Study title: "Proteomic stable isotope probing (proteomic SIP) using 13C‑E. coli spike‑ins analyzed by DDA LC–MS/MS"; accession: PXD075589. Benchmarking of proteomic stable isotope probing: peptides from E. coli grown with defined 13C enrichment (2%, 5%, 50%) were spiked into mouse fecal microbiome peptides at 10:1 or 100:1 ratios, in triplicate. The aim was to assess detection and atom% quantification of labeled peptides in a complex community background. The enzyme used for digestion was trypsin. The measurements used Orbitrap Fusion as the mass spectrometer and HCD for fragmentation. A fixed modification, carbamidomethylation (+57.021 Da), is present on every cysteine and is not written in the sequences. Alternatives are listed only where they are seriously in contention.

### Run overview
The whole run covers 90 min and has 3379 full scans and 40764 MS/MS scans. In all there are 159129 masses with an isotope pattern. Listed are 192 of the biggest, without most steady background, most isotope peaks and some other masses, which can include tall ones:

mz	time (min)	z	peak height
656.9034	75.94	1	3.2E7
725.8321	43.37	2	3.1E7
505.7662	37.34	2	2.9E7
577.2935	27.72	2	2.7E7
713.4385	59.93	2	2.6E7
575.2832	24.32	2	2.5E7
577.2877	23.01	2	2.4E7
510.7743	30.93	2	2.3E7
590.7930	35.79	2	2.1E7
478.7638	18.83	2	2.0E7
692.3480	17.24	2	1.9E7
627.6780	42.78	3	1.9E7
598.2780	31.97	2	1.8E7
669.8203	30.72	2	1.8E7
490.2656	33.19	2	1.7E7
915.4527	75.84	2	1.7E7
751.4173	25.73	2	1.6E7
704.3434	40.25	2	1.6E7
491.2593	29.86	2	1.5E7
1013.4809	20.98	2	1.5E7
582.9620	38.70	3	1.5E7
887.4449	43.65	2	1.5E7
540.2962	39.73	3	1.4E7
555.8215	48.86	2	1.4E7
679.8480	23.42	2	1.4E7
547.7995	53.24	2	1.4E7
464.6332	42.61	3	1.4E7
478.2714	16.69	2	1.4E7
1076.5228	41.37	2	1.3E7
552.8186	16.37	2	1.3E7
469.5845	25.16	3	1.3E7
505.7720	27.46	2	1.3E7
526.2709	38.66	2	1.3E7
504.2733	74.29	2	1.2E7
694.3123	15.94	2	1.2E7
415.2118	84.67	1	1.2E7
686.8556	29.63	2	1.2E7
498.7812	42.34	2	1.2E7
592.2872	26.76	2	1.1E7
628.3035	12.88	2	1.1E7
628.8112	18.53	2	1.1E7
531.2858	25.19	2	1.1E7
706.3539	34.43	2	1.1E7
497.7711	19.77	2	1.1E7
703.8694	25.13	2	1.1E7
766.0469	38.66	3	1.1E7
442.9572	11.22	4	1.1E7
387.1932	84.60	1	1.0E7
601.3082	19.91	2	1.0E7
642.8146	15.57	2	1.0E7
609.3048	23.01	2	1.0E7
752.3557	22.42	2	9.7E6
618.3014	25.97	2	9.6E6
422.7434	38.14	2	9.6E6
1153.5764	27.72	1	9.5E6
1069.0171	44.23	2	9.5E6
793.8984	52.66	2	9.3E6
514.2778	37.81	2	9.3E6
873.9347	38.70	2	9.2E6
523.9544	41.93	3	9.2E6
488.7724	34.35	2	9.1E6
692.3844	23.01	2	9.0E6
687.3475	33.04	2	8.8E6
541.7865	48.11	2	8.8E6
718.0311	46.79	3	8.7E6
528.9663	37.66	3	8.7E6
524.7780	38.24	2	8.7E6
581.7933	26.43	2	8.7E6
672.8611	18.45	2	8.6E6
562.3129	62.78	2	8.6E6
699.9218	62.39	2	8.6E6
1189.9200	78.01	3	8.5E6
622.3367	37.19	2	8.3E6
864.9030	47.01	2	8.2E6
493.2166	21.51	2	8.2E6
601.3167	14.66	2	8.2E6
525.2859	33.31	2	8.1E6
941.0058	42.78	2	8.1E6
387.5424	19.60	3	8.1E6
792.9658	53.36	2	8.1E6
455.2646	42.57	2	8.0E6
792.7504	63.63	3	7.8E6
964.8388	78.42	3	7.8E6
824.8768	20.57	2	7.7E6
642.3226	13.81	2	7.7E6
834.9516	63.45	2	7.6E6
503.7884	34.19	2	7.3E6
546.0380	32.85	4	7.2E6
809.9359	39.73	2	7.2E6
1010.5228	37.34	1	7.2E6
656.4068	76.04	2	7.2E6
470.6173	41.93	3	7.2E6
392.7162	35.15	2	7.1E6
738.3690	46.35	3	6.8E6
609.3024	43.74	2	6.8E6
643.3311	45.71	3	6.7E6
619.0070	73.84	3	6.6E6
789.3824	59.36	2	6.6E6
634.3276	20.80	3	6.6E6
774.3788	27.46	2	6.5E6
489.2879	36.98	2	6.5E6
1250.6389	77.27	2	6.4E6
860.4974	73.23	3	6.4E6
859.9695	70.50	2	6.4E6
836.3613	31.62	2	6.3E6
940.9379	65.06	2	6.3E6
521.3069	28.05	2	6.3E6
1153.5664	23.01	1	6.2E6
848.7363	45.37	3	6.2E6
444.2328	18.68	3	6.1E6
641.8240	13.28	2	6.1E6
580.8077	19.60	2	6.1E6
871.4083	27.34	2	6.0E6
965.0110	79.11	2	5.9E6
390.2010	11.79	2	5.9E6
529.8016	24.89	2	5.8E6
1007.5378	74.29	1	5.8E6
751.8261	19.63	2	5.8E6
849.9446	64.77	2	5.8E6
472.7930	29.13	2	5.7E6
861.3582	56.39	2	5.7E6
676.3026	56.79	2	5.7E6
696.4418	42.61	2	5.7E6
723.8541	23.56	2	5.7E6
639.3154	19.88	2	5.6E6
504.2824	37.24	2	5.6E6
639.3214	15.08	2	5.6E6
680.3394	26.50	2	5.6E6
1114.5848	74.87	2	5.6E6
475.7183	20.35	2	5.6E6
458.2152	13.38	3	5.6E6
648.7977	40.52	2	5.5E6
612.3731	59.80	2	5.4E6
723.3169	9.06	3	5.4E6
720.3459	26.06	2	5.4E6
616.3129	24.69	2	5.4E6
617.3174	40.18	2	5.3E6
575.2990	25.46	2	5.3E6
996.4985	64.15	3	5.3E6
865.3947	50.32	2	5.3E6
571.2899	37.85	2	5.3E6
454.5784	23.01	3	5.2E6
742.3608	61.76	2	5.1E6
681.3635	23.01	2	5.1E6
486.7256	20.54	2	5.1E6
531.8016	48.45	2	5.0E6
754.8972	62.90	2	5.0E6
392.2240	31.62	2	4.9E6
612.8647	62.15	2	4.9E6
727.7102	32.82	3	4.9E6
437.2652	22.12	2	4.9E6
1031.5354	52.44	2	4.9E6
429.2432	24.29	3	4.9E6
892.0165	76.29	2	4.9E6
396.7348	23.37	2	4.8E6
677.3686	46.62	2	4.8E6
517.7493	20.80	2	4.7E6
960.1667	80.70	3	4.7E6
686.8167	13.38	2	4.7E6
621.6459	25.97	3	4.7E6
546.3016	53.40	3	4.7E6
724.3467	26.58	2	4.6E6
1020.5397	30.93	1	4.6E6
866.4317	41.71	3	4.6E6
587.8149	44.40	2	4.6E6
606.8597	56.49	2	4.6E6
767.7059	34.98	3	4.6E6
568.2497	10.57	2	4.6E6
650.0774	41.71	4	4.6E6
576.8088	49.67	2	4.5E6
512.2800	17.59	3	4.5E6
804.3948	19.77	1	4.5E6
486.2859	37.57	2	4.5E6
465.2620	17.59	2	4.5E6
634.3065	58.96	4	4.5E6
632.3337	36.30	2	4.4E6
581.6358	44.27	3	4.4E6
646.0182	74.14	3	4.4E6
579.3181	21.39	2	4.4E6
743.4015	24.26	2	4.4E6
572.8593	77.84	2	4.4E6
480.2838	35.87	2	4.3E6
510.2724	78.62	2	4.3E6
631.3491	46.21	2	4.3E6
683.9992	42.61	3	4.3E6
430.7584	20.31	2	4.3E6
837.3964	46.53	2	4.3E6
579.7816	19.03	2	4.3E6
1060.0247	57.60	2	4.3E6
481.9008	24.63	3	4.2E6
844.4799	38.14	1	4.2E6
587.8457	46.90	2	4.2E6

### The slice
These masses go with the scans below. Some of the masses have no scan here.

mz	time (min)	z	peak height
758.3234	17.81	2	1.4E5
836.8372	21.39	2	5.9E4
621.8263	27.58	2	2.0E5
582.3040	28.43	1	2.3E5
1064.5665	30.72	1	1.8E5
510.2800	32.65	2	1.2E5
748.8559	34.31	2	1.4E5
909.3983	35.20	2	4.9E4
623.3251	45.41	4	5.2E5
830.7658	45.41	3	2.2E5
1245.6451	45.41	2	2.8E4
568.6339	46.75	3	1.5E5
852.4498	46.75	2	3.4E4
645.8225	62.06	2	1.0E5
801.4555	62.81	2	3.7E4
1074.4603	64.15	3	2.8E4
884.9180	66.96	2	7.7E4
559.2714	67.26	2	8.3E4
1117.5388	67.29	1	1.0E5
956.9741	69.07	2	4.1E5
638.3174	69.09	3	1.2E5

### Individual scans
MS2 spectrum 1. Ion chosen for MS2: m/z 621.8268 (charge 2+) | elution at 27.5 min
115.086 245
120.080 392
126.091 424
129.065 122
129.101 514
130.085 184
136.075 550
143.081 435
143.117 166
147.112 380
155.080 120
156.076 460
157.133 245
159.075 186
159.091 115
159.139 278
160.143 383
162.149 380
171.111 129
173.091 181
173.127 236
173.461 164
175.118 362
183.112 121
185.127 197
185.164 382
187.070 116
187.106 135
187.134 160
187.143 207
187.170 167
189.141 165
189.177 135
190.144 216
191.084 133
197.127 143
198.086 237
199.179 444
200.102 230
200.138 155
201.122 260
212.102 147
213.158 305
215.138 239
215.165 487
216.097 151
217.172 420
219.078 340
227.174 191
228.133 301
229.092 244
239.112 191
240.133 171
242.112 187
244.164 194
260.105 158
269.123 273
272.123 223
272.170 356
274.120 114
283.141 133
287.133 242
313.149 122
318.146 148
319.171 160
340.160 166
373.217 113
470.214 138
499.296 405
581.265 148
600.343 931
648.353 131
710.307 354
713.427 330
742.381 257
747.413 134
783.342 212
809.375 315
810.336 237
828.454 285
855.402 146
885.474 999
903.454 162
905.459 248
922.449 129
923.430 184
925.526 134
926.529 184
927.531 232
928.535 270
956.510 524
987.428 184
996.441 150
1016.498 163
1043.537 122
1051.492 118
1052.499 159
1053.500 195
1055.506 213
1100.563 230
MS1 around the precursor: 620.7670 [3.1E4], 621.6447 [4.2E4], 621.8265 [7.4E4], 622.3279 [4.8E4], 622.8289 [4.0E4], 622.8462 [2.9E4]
Peptide call: AAGSAGDITGGLPR
ID confidence: 99%
Matched peaks:
m/z 885.47: y9
m/z 600.34: y6
m/z 956.51: y10
m/z 143.08: b2
m/z 499.30: y5
m/z 175.12: y1
m/z 272.17: y2
m/z 713.43: y7
m/z 228.13: internal GGL
m/z 828.45: y8
m/z 269.12: b4-H2O
m/z 115.09: a2
m/z 287.13: b4
m/z 198.09: internal AGS-H2O
m/z 1100.56: y12
m/z 200.10: b3
m/z 340.16: b5-H2O
m/z 216.10: internal AGS
m/z 1043.54: y11

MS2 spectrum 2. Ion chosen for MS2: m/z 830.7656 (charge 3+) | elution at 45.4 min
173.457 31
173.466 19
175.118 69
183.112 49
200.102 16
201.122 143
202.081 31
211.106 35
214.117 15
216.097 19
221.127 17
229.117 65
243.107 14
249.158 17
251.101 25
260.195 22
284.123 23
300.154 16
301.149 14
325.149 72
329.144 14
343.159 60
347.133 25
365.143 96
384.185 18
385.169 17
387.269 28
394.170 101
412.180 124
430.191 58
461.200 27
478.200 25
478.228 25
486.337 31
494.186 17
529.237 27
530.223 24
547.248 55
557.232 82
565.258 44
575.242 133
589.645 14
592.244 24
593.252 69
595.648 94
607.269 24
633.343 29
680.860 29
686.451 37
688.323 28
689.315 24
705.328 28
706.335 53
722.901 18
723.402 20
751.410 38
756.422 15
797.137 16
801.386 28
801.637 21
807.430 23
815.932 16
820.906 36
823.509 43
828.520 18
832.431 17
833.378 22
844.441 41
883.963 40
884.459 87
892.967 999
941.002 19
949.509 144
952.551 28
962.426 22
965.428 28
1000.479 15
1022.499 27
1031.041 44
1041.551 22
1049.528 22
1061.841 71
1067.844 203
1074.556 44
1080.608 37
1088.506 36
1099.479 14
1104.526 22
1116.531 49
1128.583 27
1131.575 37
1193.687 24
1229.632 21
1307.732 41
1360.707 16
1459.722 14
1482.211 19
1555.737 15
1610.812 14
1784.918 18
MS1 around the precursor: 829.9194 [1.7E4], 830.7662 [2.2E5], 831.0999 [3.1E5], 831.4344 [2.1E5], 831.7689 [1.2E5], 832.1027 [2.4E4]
Peptide call: EVNSYIPGEGHNLQEHSIVLVR
ID confidence: 99%
Matched peaks:
m/z 892.97: y16++
m/z 949.51: y17++
m/z 201.12: a2
m/z 575.24: b5-H2O
m/z 412.18: b4-H2O
m/z 365.14: internal NSY
m/z 884.46: y16-NH3++
m/z 325.15: b3-H2O
m/z 175.12: y1
m/z 593.25: b5
m/z 229.12: b2
m/z 343.16: b3
m/z 430.19: b4
m/z 706.34: b6
m/z 1031.04: y18++
m/z 1074.56: y19++
m/z 565.26: a5
m/z 823.51: y7
m/z 844.44: y15++
m/z 1307.73: y11
m/z 883.96: y16-H2O++
m/z 751.41: y13++
m/z 1131.58: y20++
m/z 686.45: y6
m/z 1080.61: y9
m/z 211.11: b2-H2O
m/z 202.08: internal NS
m/z 486.34: y4
m/z 688.32: b6-H2O
m/z 952.55: y8
m/z 387.27: y3
m/z 478.23: internal NSYI
m/z 347.13: internal NSY-H2O
m/z 251.10: internal SY
m/z 478.20: internal PGEGH
m/z 1193.69: y10
m/z 689.32: b6-NH3
m/z 592.24: internal PGEGHN
m/z 284.12: internal PGE
m/z 723.40: y12++ 13C
m/z 941.00: y17-NH3++
m/z 1784.92: y16
m/z 722.90: y12++
m/z 815.93: y14++
m/z 214.12: internal VN
m/z 301.15: internal VNS

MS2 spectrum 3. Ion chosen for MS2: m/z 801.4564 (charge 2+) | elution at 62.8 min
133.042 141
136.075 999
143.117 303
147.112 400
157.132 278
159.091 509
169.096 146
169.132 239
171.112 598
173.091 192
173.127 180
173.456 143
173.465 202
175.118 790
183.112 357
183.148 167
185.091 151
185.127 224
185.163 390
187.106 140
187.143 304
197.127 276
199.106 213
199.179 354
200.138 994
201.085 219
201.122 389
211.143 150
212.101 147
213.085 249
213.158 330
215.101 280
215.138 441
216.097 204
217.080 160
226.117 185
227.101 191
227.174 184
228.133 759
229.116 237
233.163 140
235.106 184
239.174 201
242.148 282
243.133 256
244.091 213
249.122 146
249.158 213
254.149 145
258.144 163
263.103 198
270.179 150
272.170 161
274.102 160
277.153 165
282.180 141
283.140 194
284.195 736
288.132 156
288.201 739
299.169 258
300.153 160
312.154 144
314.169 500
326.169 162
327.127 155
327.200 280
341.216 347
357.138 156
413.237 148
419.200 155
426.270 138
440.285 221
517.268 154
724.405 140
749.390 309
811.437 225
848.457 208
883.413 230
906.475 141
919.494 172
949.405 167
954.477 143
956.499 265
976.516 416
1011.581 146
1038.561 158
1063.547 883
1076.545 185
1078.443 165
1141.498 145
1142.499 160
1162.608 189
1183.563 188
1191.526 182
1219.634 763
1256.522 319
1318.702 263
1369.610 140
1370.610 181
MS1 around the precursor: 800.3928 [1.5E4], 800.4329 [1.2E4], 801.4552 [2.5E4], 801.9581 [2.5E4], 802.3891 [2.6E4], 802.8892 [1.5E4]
Peptide call: VAIVGVSGAVGQEFLR
ID confidence: 99%
Matched peaks:
m/z 1063.55: y10
m/z 175.12: y1
m/z 1219.63: y12
m/z 228.13: internal GAV
m/z 288.20: y2
m/z 284.20: b3
m/z 171.11: b2
m/z 976.52: y9
m/z 341.22: internal AIVG
m/z 749.39: y6
m/z 143.12: a2
m/z 1318.70: y13
m/z 440.29: b5
m/z 848.46: y7
m/z 216.10: internal SGA
m/z 1162.61: y11
m/z 919.49: y8
m/z 270.18: internal IVG

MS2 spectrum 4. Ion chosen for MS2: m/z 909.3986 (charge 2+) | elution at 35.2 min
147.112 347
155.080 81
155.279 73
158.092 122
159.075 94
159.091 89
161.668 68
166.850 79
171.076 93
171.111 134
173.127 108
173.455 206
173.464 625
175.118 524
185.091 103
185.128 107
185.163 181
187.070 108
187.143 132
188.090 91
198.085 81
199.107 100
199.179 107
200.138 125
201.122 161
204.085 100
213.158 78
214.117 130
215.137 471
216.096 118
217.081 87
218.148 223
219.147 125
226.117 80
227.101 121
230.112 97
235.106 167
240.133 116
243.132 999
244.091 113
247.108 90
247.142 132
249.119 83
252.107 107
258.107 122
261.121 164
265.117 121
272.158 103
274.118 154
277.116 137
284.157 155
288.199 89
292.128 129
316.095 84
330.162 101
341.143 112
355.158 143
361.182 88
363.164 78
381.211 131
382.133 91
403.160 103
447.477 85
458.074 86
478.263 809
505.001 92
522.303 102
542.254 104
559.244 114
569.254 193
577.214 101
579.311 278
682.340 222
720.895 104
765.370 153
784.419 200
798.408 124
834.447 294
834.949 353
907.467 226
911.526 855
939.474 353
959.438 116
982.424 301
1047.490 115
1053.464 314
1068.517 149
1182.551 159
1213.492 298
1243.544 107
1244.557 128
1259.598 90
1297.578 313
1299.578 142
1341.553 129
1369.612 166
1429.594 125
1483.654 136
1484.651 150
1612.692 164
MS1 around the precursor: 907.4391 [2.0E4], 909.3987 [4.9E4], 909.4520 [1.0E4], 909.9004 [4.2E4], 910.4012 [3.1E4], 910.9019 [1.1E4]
Peptide call: LEFSGACAGCGETPYAK
ID confidence: 99%
Matched peaks:
m/z 243.13: b2
m/z 478.26: y4
m/z 215.14: a2
m/z 147.11: y1
m/z 1053.46: y10
m/z 982.42: y9
m/z 1213.49: y11
m/z 579.31: y5
m/z 218.15: y2
m/z 201.12: y2-NH3
m/z 274.12: internal FSG-H2O
m/z 765.37: y7
m/z 381.21: y3
m/z 1341.55: y13
m/z 292.13: internal FSG
m/z 200.14: y2-H2O
m/z 216.10: internal SGA
m/z 198.09: internal SGA-H2O
m/z 363.16: internal FSGA

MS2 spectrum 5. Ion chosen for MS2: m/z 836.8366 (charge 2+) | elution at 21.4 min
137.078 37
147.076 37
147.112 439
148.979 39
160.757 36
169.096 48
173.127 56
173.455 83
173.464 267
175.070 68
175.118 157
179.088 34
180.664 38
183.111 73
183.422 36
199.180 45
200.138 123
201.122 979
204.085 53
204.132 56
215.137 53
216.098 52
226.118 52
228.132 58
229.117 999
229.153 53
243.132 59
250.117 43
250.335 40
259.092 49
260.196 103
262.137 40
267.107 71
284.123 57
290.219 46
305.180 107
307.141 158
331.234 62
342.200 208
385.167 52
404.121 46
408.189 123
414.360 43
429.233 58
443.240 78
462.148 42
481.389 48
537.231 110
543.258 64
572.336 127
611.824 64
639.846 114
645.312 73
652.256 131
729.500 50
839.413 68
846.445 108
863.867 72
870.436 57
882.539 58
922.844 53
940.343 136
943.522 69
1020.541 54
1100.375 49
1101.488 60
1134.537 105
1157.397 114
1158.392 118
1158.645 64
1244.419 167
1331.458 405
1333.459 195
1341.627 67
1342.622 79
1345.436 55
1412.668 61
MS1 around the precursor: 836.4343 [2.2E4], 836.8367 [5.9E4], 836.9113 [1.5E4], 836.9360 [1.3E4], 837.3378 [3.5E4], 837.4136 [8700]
Peptide call: DLISSGCCQDETCK
ID confidence: 99%
Matched peaks:
m/z 229.12: b2
m/z 201.12: a2
m/z 147.11: y1
m/z 1331.46: y11
m/z 342.20: b3
m/z 1244.42: y10
m/z 307.14: y2
m/z 940.34: y7
m/z 652.26: y5
m/z 408.19: y3
m/z 1158.39: y9 13C
m/z 1157.40: y9
m/z 537.23: y4
m/z 175.07: internal SS
m/z 429.23: b4
m/z 1100.38: y8
m/z 404.12: internal CQD
m/z 147.08: internal SS-CO

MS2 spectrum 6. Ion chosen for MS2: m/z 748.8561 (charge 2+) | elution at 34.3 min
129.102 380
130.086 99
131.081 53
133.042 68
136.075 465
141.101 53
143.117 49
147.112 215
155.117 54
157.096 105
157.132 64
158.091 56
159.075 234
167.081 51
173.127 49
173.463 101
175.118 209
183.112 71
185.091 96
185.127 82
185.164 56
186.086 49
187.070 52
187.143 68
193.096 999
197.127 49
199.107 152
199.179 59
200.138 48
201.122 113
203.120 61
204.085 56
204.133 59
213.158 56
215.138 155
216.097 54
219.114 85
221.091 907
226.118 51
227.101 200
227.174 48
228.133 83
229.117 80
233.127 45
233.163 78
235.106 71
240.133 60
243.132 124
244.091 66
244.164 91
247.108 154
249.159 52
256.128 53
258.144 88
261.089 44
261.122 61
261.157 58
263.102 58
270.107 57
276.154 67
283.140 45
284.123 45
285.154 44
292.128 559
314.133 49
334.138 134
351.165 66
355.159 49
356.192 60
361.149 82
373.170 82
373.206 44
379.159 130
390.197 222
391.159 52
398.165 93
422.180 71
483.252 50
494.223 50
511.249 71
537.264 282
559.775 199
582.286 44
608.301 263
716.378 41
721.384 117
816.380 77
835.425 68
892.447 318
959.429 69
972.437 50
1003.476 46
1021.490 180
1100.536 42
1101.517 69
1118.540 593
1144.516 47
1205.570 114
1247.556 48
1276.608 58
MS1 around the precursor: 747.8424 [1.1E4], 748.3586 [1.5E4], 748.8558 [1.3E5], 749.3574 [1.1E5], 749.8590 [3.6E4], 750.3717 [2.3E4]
Peptide call: GYASPEGNLAFNEK
ID confidence: 99%
Matched peaks:
m/z 193.10: a2
m/z 221.09: b2
m/z 1118.54: y10
m/z 292.13: b3
m/z 136.08: Y immonium
m/z 129.10: y1-H2O
m/z 892.45: y8
m/z 537.26: y4
m/z 608.30: y5
m/z 159.08: internal AS
m/z 390.20: y3
m/z 147.11: y1
m/z 227.10: internal PE
m/z 559.78: y10++
m/z 1021.49: y9
m/z 199.11: internal PE-CO
m/z 379.16: b4
m/z 721.38: y6
m/z 1205.57: y11
m/z 157.10: internal SP-CO
m/z 130.09: y1-NH3
m/z 185.09: internal SP
m/z 398.17: internal PEGN
m/z 258.14: y2-H2O
m/z 219.11: internal AF
m/z 228.13: internal NL
m/z 373.17: y3-NH3
m/z 185.13: internal LA
m/z 361.15: b4-H2O
m/z 235.11: internal YA
m/z 511.25: y9++
m/z 1101.52: y10-NH3
m/z 835.43: y7
m/z 276.15: y2
m/z 244.09: internal NE
m/z 351.17: a4
m/z 157.13: internal LA-CO
m/z 356.19: internal GNLA
m/z 1276.61: y12
m/z 216.10: internal NE-CO
m/z 131.08: internal AS-CO
m/z 256.13: internal ASP
m/z 187.07: internal EG
m/z 391.16: internal FNE
m/z 167.08: internal SP-H2O
m/z 314.13: internal SPE
m/z 200.14: internal NL-CO
m/z 1003.48: y9-H2O
m/z 284.12: internal PEG
m/z 582.29: internal PEGNLA
m/z 285.15: internal GNL
m/z 1100.54: y10-H2O

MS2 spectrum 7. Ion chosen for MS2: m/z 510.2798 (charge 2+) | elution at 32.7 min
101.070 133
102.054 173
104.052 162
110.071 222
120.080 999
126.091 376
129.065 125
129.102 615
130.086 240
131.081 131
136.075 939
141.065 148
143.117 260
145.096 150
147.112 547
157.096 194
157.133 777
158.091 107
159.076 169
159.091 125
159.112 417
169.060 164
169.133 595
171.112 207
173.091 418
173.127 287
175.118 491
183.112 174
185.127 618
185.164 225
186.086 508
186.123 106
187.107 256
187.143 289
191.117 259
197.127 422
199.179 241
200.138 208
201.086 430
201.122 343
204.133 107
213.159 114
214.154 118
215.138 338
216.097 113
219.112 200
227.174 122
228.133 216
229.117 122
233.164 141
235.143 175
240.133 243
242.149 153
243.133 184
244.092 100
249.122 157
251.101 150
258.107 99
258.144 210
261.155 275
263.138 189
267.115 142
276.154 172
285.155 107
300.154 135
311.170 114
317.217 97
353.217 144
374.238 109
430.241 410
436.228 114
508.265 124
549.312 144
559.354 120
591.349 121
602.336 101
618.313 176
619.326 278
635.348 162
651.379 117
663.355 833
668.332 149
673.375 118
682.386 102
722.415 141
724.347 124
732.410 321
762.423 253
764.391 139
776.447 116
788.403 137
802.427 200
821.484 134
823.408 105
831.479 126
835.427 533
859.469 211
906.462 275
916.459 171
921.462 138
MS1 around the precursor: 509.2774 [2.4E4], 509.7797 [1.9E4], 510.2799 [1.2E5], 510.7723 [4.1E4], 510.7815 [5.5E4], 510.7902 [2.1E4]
Peptide call: LAAENFLNK
ID confidence: 99%
Matched peaks:
m/z 120.08: F immonium
m/z 157.13: a2
m/z 185.13: b2
m/z 129.10: y1-H2O
m/z 147.11: y1
m/z 835.43: y7
m/z 261.16: y2
m/z 906.46: y8
m/z 130.09: y1-NH3
m/z 102.05: E immonium
m/z 635.35: y5
m/z 764.39: y6
m/z 374.24: y3

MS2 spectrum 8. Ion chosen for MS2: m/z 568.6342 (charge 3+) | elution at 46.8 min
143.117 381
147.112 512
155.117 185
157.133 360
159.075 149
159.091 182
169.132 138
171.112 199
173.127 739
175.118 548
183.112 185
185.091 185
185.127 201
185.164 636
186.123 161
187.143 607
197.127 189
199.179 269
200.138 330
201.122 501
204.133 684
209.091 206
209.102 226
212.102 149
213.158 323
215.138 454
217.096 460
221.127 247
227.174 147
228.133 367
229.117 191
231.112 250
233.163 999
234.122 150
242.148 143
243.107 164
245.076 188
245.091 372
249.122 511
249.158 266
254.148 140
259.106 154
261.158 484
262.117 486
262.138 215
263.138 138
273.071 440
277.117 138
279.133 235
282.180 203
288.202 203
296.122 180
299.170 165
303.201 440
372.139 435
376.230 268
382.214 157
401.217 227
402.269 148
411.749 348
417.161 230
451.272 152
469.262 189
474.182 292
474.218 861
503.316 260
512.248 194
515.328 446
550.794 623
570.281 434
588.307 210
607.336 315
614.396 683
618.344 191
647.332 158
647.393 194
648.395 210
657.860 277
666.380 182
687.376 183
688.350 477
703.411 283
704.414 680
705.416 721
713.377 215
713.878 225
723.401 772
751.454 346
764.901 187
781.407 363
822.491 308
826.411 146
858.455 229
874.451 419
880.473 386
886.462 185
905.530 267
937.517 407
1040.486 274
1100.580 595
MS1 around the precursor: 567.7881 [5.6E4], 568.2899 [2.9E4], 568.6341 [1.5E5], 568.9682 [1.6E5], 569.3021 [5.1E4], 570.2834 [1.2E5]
Peptide call: FNQTLYDAHVNLLR
ID confidence: 99%
Matched peaks:
m/z 614.40: y5
m/z 550.79: y9++
m/z 1100.58: y9
m/z 175.12: y1
m/z 262.12: b2
m/z 515.33: y4
m/z 937.52: y8
m/z 245.09: b2-NH3
m/z 411.75: y7++
m/z 751.45: y6
m/z 607.34: y10++
m/z 822.49: y7
m/z 657.86: y11++
m/z 376.23: y6++
m/z 713.88: y12-NH3++ 13C
m/z 713.38: y12-NH3++
m/z 288.20: y2
m/z 469.26: y8++
m/z 234.12: a2

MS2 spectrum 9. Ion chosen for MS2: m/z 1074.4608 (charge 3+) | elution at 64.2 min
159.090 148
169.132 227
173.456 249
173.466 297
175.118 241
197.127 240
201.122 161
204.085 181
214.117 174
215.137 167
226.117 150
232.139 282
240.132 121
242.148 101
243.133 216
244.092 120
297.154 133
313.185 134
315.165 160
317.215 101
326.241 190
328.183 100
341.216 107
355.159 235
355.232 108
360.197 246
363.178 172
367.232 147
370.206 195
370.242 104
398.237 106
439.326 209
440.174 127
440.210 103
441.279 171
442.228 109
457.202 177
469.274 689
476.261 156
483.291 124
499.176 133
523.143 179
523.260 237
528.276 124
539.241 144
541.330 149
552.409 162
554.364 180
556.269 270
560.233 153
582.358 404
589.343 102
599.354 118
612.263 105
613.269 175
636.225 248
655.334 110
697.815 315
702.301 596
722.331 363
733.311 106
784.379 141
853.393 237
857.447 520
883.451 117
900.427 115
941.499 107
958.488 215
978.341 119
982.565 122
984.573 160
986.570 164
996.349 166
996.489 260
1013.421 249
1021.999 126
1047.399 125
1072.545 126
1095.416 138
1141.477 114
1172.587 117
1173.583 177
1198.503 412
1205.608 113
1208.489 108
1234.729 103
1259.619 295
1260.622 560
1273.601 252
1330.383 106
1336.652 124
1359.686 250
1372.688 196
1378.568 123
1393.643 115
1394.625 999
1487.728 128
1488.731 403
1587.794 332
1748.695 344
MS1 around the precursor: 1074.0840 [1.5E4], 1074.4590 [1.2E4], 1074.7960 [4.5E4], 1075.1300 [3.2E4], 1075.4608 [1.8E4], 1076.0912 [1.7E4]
Peptide call: EGCVCDAGFVLSGDTCVPVGQCGCLYQGR
ID confidence: 90%
Matched peaks:
m/z 1394.63: y12
m/z 1198.50: y10
m/z 697.82: y12++
m/z 232.14: y2
m/z 1013.42: y8
m/z 360.20: y3
m/z 175.12: y1
m/z 523.26: y4
m/z 853.39: y7
m/z 996.35: b9
m/z 1095.42: b10
m/z 978.34: b9-H2O
m/z 1141.48: y9
m/z 1208.49: b11

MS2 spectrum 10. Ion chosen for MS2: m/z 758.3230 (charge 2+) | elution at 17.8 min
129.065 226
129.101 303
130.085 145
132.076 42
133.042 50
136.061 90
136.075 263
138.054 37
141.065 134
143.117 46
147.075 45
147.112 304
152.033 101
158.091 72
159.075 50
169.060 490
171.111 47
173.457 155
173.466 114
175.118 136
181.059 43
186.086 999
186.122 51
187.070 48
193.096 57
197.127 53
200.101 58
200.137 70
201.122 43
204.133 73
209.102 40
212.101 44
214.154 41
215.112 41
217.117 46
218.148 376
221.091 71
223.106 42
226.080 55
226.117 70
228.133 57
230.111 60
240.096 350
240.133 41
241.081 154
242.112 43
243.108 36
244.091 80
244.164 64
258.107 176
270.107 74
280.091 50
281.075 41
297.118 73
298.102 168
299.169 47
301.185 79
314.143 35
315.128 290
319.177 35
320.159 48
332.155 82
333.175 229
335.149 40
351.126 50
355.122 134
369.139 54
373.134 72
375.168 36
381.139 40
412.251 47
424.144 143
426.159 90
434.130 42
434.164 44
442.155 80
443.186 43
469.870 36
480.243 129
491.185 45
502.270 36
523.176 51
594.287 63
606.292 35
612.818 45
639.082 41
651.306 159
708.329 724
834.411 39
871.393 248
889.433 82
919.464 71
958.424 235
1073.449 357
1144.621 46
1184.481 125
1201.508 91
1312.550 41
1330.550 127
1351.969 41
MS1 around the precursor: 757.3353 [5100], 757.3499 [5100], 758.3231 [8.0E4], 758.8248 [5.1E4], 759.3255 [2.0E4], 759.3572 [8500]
Peptide call: GQEQDSYGGNFDAK
ID confidence: 99%
Matched peaks:
m/z 186.09: b2
m/z 708.33: y7
m/z 169.06: b2-NH3
m/z 218.15: y2
m/z 1073.45: y10
m/z 240.10: internal QE-H2O
m/z 147.11: y1
m/z 129.10: y1-H2O
m/z 315.13: b3
m/z 136.08: Y immonium
m/z 871.39: y8
m/z 958.42: y9
m/z 333.18: y3
m/z 258.11: internal QE
m/z 298.10: b3-NH3
m/z 651.31: y6
m/z 130.09: y1-NH3
m/z 355.12: internal EQD-H2O
m/z 480.24: y4
m/z 1330.55: y12
m/z 1184.48: y11-NH3
m/z 1201.51: y11
m/z 426.16: b4-NH3
m/z 244.09: internal QD
m/z 297.12: b3-H2O
m/z 158.09: a2
m/z 373.13: internal EQD
m/z 221.09: internal YG
m/z 200.14: y2-H2O
m/z 594.29: y5
m/z 230.11: internal QE-CO
m/z 193.10: internal YG-CO
m/z 159.08: internal DA-CO
m/z 187.07: internal DA
m/z 434.16: internal GNFD
m/z 201.12: y2-NH3
m/z 443.19: b4
m/z 1312.55: y12-H2O

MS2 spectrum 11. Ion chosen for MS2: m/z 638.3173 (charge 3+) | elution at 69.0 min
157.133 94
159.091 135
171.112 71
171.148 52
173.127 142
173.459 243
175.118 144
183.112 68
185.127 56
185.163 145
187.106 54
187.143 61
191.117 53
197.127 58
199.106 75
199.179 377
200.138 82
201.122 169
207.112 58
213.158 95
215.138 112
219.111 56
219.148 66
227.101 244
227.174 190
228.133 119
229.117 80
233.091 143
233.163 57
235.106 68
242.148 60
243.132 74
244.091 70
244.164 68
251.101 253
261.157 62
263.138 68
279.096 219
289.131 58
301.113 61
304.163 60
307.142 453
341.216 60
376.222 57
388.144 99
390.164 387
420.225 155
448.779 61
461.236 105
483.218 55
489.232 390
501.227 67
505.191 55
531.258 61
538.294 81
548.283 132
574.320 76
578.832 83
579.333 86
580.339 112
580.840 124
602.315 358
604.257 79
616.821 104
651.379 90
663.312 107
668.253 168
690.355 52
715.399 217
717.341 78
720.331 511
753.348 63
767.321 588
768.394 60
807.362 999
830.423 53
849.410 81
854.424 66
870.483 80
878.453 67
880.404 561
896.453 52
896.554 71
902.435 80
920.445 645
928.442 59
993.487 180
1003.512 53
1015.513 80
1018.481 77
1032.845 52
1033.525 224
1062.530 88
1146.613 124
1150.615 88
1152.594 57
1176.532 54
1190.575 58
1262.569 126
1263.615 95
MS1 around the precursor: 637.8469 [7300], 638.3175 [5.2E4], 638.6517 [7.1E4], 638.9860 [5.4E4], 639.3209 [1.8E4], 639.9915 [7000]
Peptide call: YDPEYVIILSGDQICK
ID confidence: 99%
Matched peaks:
m/z 807.36: y7
m/z 920.45: y8
m/z 767.32: b6
m/z 880.40: b7
m/z 720.33: y6
m/z 307.14: y2
m/z 489.23: internal PEYV
m/z 390.16: internal PEY
m/z 199.18: internal II-CO
m/z 602.32: internal PEYVI
m/z 251.10: a2
m/z 227.10: internal PE
m/z 1033.53: y9
m/z 279.10: b2
m/z 715.40: internal PEYVII
m/z 227.17: internal II
m/z 993.49: b8
m/z 201.12: internal LS
m/z 668.25: b5
m/z 420.23: y3
m/z 185.16: internal VI-CO
m/z 173.13: internal LS-CO
m/z 548.28: y4
m/z 1146.61: y10
m/z 663.31: y5
m/z 388.14: internal SGDQ
m/z 213.16: internal VI
m/z 902.44: y8-H2O
m/z 1015.51: y9-H2O
m/z 199.11: internal PE-CO
m/z 244.09: internal DQ
m/z 183.11: internal LS-H2O
m/z 263.14: internal YV
m/z 531.26: y4-NH3
m/z 301.11: internal GDQ
m/z 242.15: internal QI
m/z 289.13: y2-H2O
m/z 376.22: internal YVI
m/z 505.19: b4

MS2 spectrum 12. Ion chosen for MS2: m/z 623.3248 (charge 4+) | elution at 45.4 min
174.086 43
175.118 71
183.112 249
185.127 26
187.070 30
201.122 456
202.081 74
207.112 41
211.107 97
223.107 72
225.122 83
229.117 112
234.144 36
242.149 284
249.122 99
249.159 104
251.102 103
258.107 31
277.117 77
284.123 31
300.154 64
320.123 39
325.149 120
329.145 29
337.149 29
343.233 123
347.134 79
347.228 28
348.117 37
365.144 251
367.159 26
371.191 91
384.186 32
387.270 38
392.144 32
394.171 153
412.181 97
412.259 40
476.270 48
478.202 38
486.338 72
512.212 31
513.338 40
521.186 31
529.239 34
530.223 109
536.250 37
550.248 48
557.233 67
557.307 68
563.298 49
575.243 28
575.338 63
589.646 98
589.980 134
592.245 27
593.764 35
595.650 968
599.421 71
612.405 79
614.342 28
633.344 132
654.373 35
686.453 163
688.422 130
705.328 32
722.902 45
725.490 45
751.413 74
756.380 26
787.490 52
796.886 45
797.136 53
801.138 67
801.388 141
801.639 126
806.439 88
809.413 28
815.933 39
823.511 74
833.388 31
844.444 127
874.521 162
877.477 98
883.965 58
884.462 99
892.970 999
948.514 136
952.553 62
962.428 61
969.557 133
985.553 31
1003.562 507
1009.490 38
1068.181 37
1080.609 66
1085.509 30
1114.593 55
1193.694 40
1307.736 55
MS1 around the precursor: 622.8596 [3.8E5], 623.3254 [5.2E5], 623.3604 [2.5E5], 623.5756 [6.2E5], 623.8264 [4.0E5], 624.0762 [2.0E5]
Same neutral mass as scan 2, in a different charge state and at about the same time. Shared peaks include scan 2's y9, y10, y11, y12++, y13++, y14++, y15++ and y16++.
Peptide call: EVNSYIPGEGHNLQEHSIVLVR
ID confidence: 99%
Matched peaks:
m/z 892.97: y16++
m/z 595.65: y16+++
m/z 201.12: a2
m/z 365.14: internal NSY
m/z 686.45: y6
m/z 633.34: y17+++
m/z 844.44: y15++
m/z 325.15: b3-H2O
m/z 229.12: b2
m/z 251.10: internal SY
m/z 884.46: y16-NH3++
m/z 211.11: b2-H2O
m/z 412.18: b4-H2O
m/z 347.13: internal NSY-H2O
m/z 751.41: y13++
m/z 823.51: y7
m/z 202.08: internal NS
m/z 486.34: y4
m/z 223.11: internal SY-CO
m/z 599.42: y5
m/z 175.12: y1
m/z 1080.61: y9
m/z 952.55: y8
m/z 883.97: y16-H2O++
m/z 1307.74: y11
m/z 563.30: y15+++
m/z 722.90: y12++
m/z 174.09: internal NS-CO
m/z 412.26: y7++
m/z 1193.69: y10
m/z 815.93: y14++
m/z 387.27: y3
m/z 478.20: internal PGEGH
m/z 654.37: y11++
m/z 284.12: internal PGE
m/z 258.11: internal QE
m/z 187.07: internal GE
m/z 575.24: b5-H2O
m/z 592.25: internal PGEGHN
Likely also present: LQESVIVEISK, charge 2, m/z 622.86; its peaks: y2 234.14, b2 242.15, y3 347.23, b3 371.19, y4 476.27, y5 575.34, y6 688.42, y7 787.49, y8 874.52, y9 1003.56

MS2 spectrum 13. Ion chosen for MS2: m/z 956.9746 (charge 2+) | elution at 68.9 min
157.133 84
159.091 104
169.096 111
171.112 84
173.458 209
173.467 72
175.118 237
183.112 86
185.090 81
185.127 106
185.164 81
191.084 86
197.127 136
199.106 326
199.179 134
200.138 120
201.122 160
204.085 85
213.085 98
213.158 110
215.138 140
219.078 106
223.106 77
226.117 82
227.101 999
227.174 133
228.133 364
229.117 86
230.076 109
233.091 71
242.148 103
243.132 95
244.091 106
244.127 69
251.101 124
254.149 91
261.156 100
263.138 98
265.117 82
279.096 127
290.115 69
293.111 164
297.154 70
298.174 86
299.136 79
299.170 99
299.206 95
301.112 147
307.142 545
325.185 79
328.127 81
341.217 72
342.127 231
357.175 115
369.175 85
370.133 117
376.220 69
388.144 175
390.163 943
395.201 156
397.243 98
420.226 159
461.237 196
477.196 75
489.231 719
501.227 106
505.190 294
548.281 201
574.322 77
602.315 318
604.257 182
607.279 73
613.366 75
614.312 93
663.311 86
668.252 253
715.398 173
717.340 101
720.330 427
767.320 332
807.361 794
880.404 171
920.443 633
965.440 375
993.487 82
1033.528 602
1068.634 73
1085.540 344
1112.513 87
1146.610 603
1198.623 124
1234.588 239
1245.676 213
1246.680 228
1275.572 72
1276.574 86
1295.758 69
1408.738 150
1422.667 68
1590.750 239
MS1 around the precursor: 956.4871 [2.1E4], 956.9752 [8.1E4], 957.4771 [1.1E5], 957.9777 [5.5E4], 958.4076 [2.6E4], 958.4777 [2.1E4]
Same neutral mass as scan 11, in a different charge state and at about the same time. Shared peaks include that scan's y3, y4, y5, y6, y7, y8, y9 and y10.
Peptide call: YDPEYVIILSGDQICK
ID confidence: 99%
Matched peaks:
m/z 390.16: internal PEY
m/z 807.36: y7
m/z 489.23: internal PEYV
m/z 920.44: y8
m/z 1146.61: y10
m/z 1033.53: y9
m/z 307.14: y2
m/z 720.33: y6
m/z 767.32: b6
m/z 602.32: internal PEYVI
m/z 505.19: b4
m/z 668.25: b5
m/z 342.13: internal DPE
m/z 1246.68: y11 13C
m/z 1245.68: y11
m/z 548.28: y4
m/z 388.14: internal SGDQ
m/z 715.40: internal PEYVII
m/z 880.40: b7
m/z 420.23: y3
m/z 1408.74: y12
m/z 301.11: internal GDQ
m/z 279.10: b2
m/z 251.10: a2
m/z 357.18: internal DQI
m/z 663.31: y5
m/z 993.49: b8
m/z 477.20: a4
m/z 290.12: y2-NH3
m/z 376.22: internal YVI

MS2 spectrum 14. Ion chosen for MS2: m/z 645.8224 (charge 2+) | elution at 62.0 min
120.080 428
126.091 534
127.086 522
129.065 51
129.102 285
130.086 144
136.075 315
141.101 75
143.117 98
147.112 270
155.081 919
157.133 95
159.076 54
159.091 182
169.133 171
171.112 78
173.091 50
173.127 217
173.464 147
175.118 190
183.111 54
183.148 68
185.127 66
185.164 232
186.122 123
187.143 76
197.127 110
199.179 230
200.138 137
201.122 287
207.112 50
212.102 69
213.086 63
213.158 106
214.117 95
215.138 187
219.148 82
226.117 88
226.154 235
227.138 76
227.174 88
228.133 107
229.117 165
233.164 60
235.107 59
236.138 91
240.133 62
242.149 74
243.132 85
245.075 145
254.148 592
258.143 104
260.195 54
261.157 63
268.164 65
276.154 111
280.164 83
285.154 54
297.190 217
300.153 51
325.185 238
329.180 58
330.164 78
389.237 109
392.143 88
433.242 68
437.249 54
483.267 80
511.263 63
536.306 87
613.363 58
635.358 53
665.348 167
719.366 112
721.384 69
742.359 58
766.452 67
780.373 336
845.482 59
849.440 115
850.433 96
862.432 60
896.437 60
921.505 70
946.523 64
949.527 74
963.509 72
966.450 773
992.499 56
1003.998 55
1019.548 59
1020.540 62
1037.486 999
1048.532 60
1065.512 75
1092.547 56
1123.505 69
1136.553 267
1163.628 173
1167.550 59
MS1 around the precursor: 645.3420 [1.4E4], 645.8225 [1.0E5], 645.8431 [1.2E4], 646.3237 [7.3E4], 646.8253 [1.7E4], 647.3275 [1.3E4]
Peptide call: GPVAWDEFLEK
ID confidence: 99%
Matched peaks:
m/z 1037.49: y8
m/z 155.08: b2
m/z 966.45: y7
m/z 254.15: b3
m/z 127.09: a2
m/z 120.08: F immonium
m/z 780.37: y6
m/z 129.10: y1-H2O
m/z 147.11: y1
m/z 1136.55: y9
m/z 325.19: b4
m/z 226.15: a3
m/z 297.19: a4
m/z 215.14: internal LE-CO
m/z 159.09: W immonium
m/z 169.13: internal PV-CO
m/z 665.35: y5
m/z 245.08: internal DE
m/z 130.09: y1-NH3
m/z 276.15: y2
m/z 197.13: internal PV
m/z 389.24: y3
m/z 258.14: y2-H2O
m/z 143.12: internal VA-CO
m/z 236.14: b3-H2O
m/z 392.14: internal DEF
m/z 536.31: y4
m/z 243.13: internal LE
m/z 483.27: a5
m/z 171.11: internal VA
m/z 268.16: internal PVA
m/z 261.16: internal FL
m/z 511.26: b5
m/z 233.16: internal FL-CO

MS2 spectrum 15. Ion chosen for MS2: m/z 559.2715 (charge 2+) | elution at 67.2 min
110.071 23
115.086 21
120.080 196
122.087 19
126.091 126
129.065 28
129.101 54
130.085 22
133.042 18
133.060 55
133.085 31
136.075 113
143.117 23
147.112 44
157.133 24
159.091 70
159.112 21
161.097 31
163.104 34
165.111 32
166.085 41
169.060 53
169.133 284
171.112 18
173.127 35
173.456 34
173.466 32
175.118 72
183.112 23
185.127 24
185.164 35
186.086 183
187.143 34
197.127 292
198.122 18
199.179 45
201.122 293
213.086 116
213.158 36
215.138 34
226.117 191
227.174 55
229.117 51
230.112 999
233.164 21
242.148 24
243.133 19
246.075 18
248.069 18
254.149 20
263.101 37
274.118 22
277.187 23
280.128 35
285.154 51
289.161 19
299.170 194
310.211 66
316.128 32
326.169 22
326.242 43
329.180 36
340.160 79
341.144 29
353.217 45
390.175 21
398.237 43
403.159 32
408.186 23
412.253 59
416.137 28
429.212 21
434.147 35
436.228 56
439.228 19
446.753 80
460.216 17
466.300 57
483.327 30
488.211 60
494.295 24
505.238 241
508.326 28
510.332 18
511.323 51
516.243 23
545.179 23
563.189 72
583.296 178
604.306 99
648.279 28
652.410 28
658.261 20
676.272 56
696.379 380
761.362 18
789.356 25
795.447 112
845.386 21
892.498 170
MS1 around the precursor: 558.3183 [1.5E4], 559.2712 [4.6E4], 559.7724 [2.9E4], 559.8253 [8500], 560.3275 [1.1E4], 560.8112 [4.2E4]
Peptide call: CSWEILVPN
ID confidence: 99%
Matched peaks:
m/z 230.11: y2
m/z 213.09: y2-NH3
m/z 563.19: b4
m/z 159.09: W immonium
m/z 310.21: internal LVP
m/z 676.27: b5
m/z 133.06: y1
m/z 326.24: internal ILV
m/z 329.18: y3
m/z 434.15: b3
m/z 403.16: internal SWE
m/z 416.14: b3-H2O
m/z 648.28: a5
m/z 789.36: b6
m/z 545.18: b4-H2O
m/z 516.24: internal SWEI
m/z 429.21: internal WEI
m/z 658.26: b5-H2O
m/z 248.07: b2
m/z 761.36: a6
m/z 133.04: a1

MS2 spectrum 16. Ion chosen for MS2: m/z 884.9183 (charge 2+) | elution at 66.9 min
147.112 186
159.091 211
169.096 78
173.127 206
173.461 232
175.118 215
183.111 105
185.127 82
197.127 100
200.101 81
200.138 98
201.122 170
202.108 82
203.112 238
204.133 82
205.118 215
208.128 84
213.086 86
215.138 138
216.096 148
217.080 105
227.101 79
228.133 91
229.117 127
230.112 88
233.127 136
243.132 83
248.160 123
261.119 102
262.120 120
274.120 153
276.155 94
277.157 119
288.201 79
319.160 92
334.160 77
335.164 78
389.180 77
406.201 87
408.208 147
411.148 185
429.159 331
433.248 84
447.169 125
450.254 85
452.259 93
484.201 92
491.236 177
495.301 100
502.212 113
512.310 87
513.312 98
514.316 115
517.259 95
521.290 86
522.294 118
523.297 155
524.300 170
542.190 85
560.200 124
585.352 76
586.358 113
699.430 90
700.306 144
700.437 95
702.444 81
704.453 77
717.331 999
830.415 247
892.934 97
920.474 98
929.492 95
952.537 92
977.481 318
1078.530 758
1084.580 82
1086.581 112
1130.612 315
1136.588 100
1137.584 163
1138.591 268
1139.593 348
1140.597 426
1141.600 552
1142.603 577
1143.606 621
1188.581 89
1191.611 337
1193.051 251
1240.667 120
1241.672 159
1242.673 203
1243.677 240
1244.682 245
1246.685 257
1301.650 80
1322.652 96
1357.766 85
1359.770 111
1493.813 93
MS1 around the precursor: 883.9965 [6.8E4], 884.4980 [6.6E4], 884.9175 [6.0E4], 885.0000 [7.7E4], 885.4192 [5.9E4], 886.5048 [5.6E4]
Peptide call: ETDTMITFIPEMGQR
ID confidence: 99%
Matched peaks:
m/z 717.33: y6
m/z 1078.53: y9
m/z 1191.61: y10
m/z 429.16: b4-H2O
m/z 977.48: y8
m/z 830.42: y7
m/z 175.12: y1
m/z 491.24: y4
m/z 700.31: y6-NH3
m/z 447.17: b4
m/z 560.20: b5-H2O
m/z 1322.65: y11
m/z 213.09: b2-H2O

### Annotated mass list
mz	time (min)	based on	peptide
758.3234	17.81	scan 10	GQEQDSYGGNFDAK
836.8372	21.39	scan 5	DLISSGCCQDETCK
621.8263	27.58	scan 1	AAGSAGDITGGLPR
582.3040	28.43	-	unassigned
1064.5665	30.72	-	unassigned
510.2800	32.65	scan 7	LAAENFLNK
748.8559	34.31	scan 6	GYASPEGNLAFNEK
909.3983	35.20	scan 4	LEFSGACAGCGETPYAK
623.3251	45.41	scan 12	EVNSYIPGEGHNLQEHSIVLVR
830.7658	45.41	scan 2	EVNSYIPGEGHNLQEHSIVLVR
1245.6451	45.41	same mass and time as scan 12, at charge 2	EVNSYIPGEGHNLQEHSIVLVR
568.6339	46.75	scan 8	FNQTLYDAHVNLLR
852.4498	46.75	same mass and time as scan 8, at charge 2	FNQTLYDAHVNLLR
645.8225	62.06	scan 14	GPVAWDEFLEK
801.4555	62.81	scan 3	VAIVGVSGAVGQEFLR
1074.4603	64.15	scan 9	EGCVCDAGFVLSGDTCVPVGQCGCLYQGR
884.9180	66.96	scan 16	ETDTMITFIPEMGQR
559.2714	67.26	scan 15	CSWEILVPN
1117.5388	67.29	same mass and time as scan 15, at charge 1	CSWEILVPN
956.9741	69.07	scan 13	YDPEYVIILSGDQICK
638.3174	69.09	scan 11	YDPEYVIILSGDQICK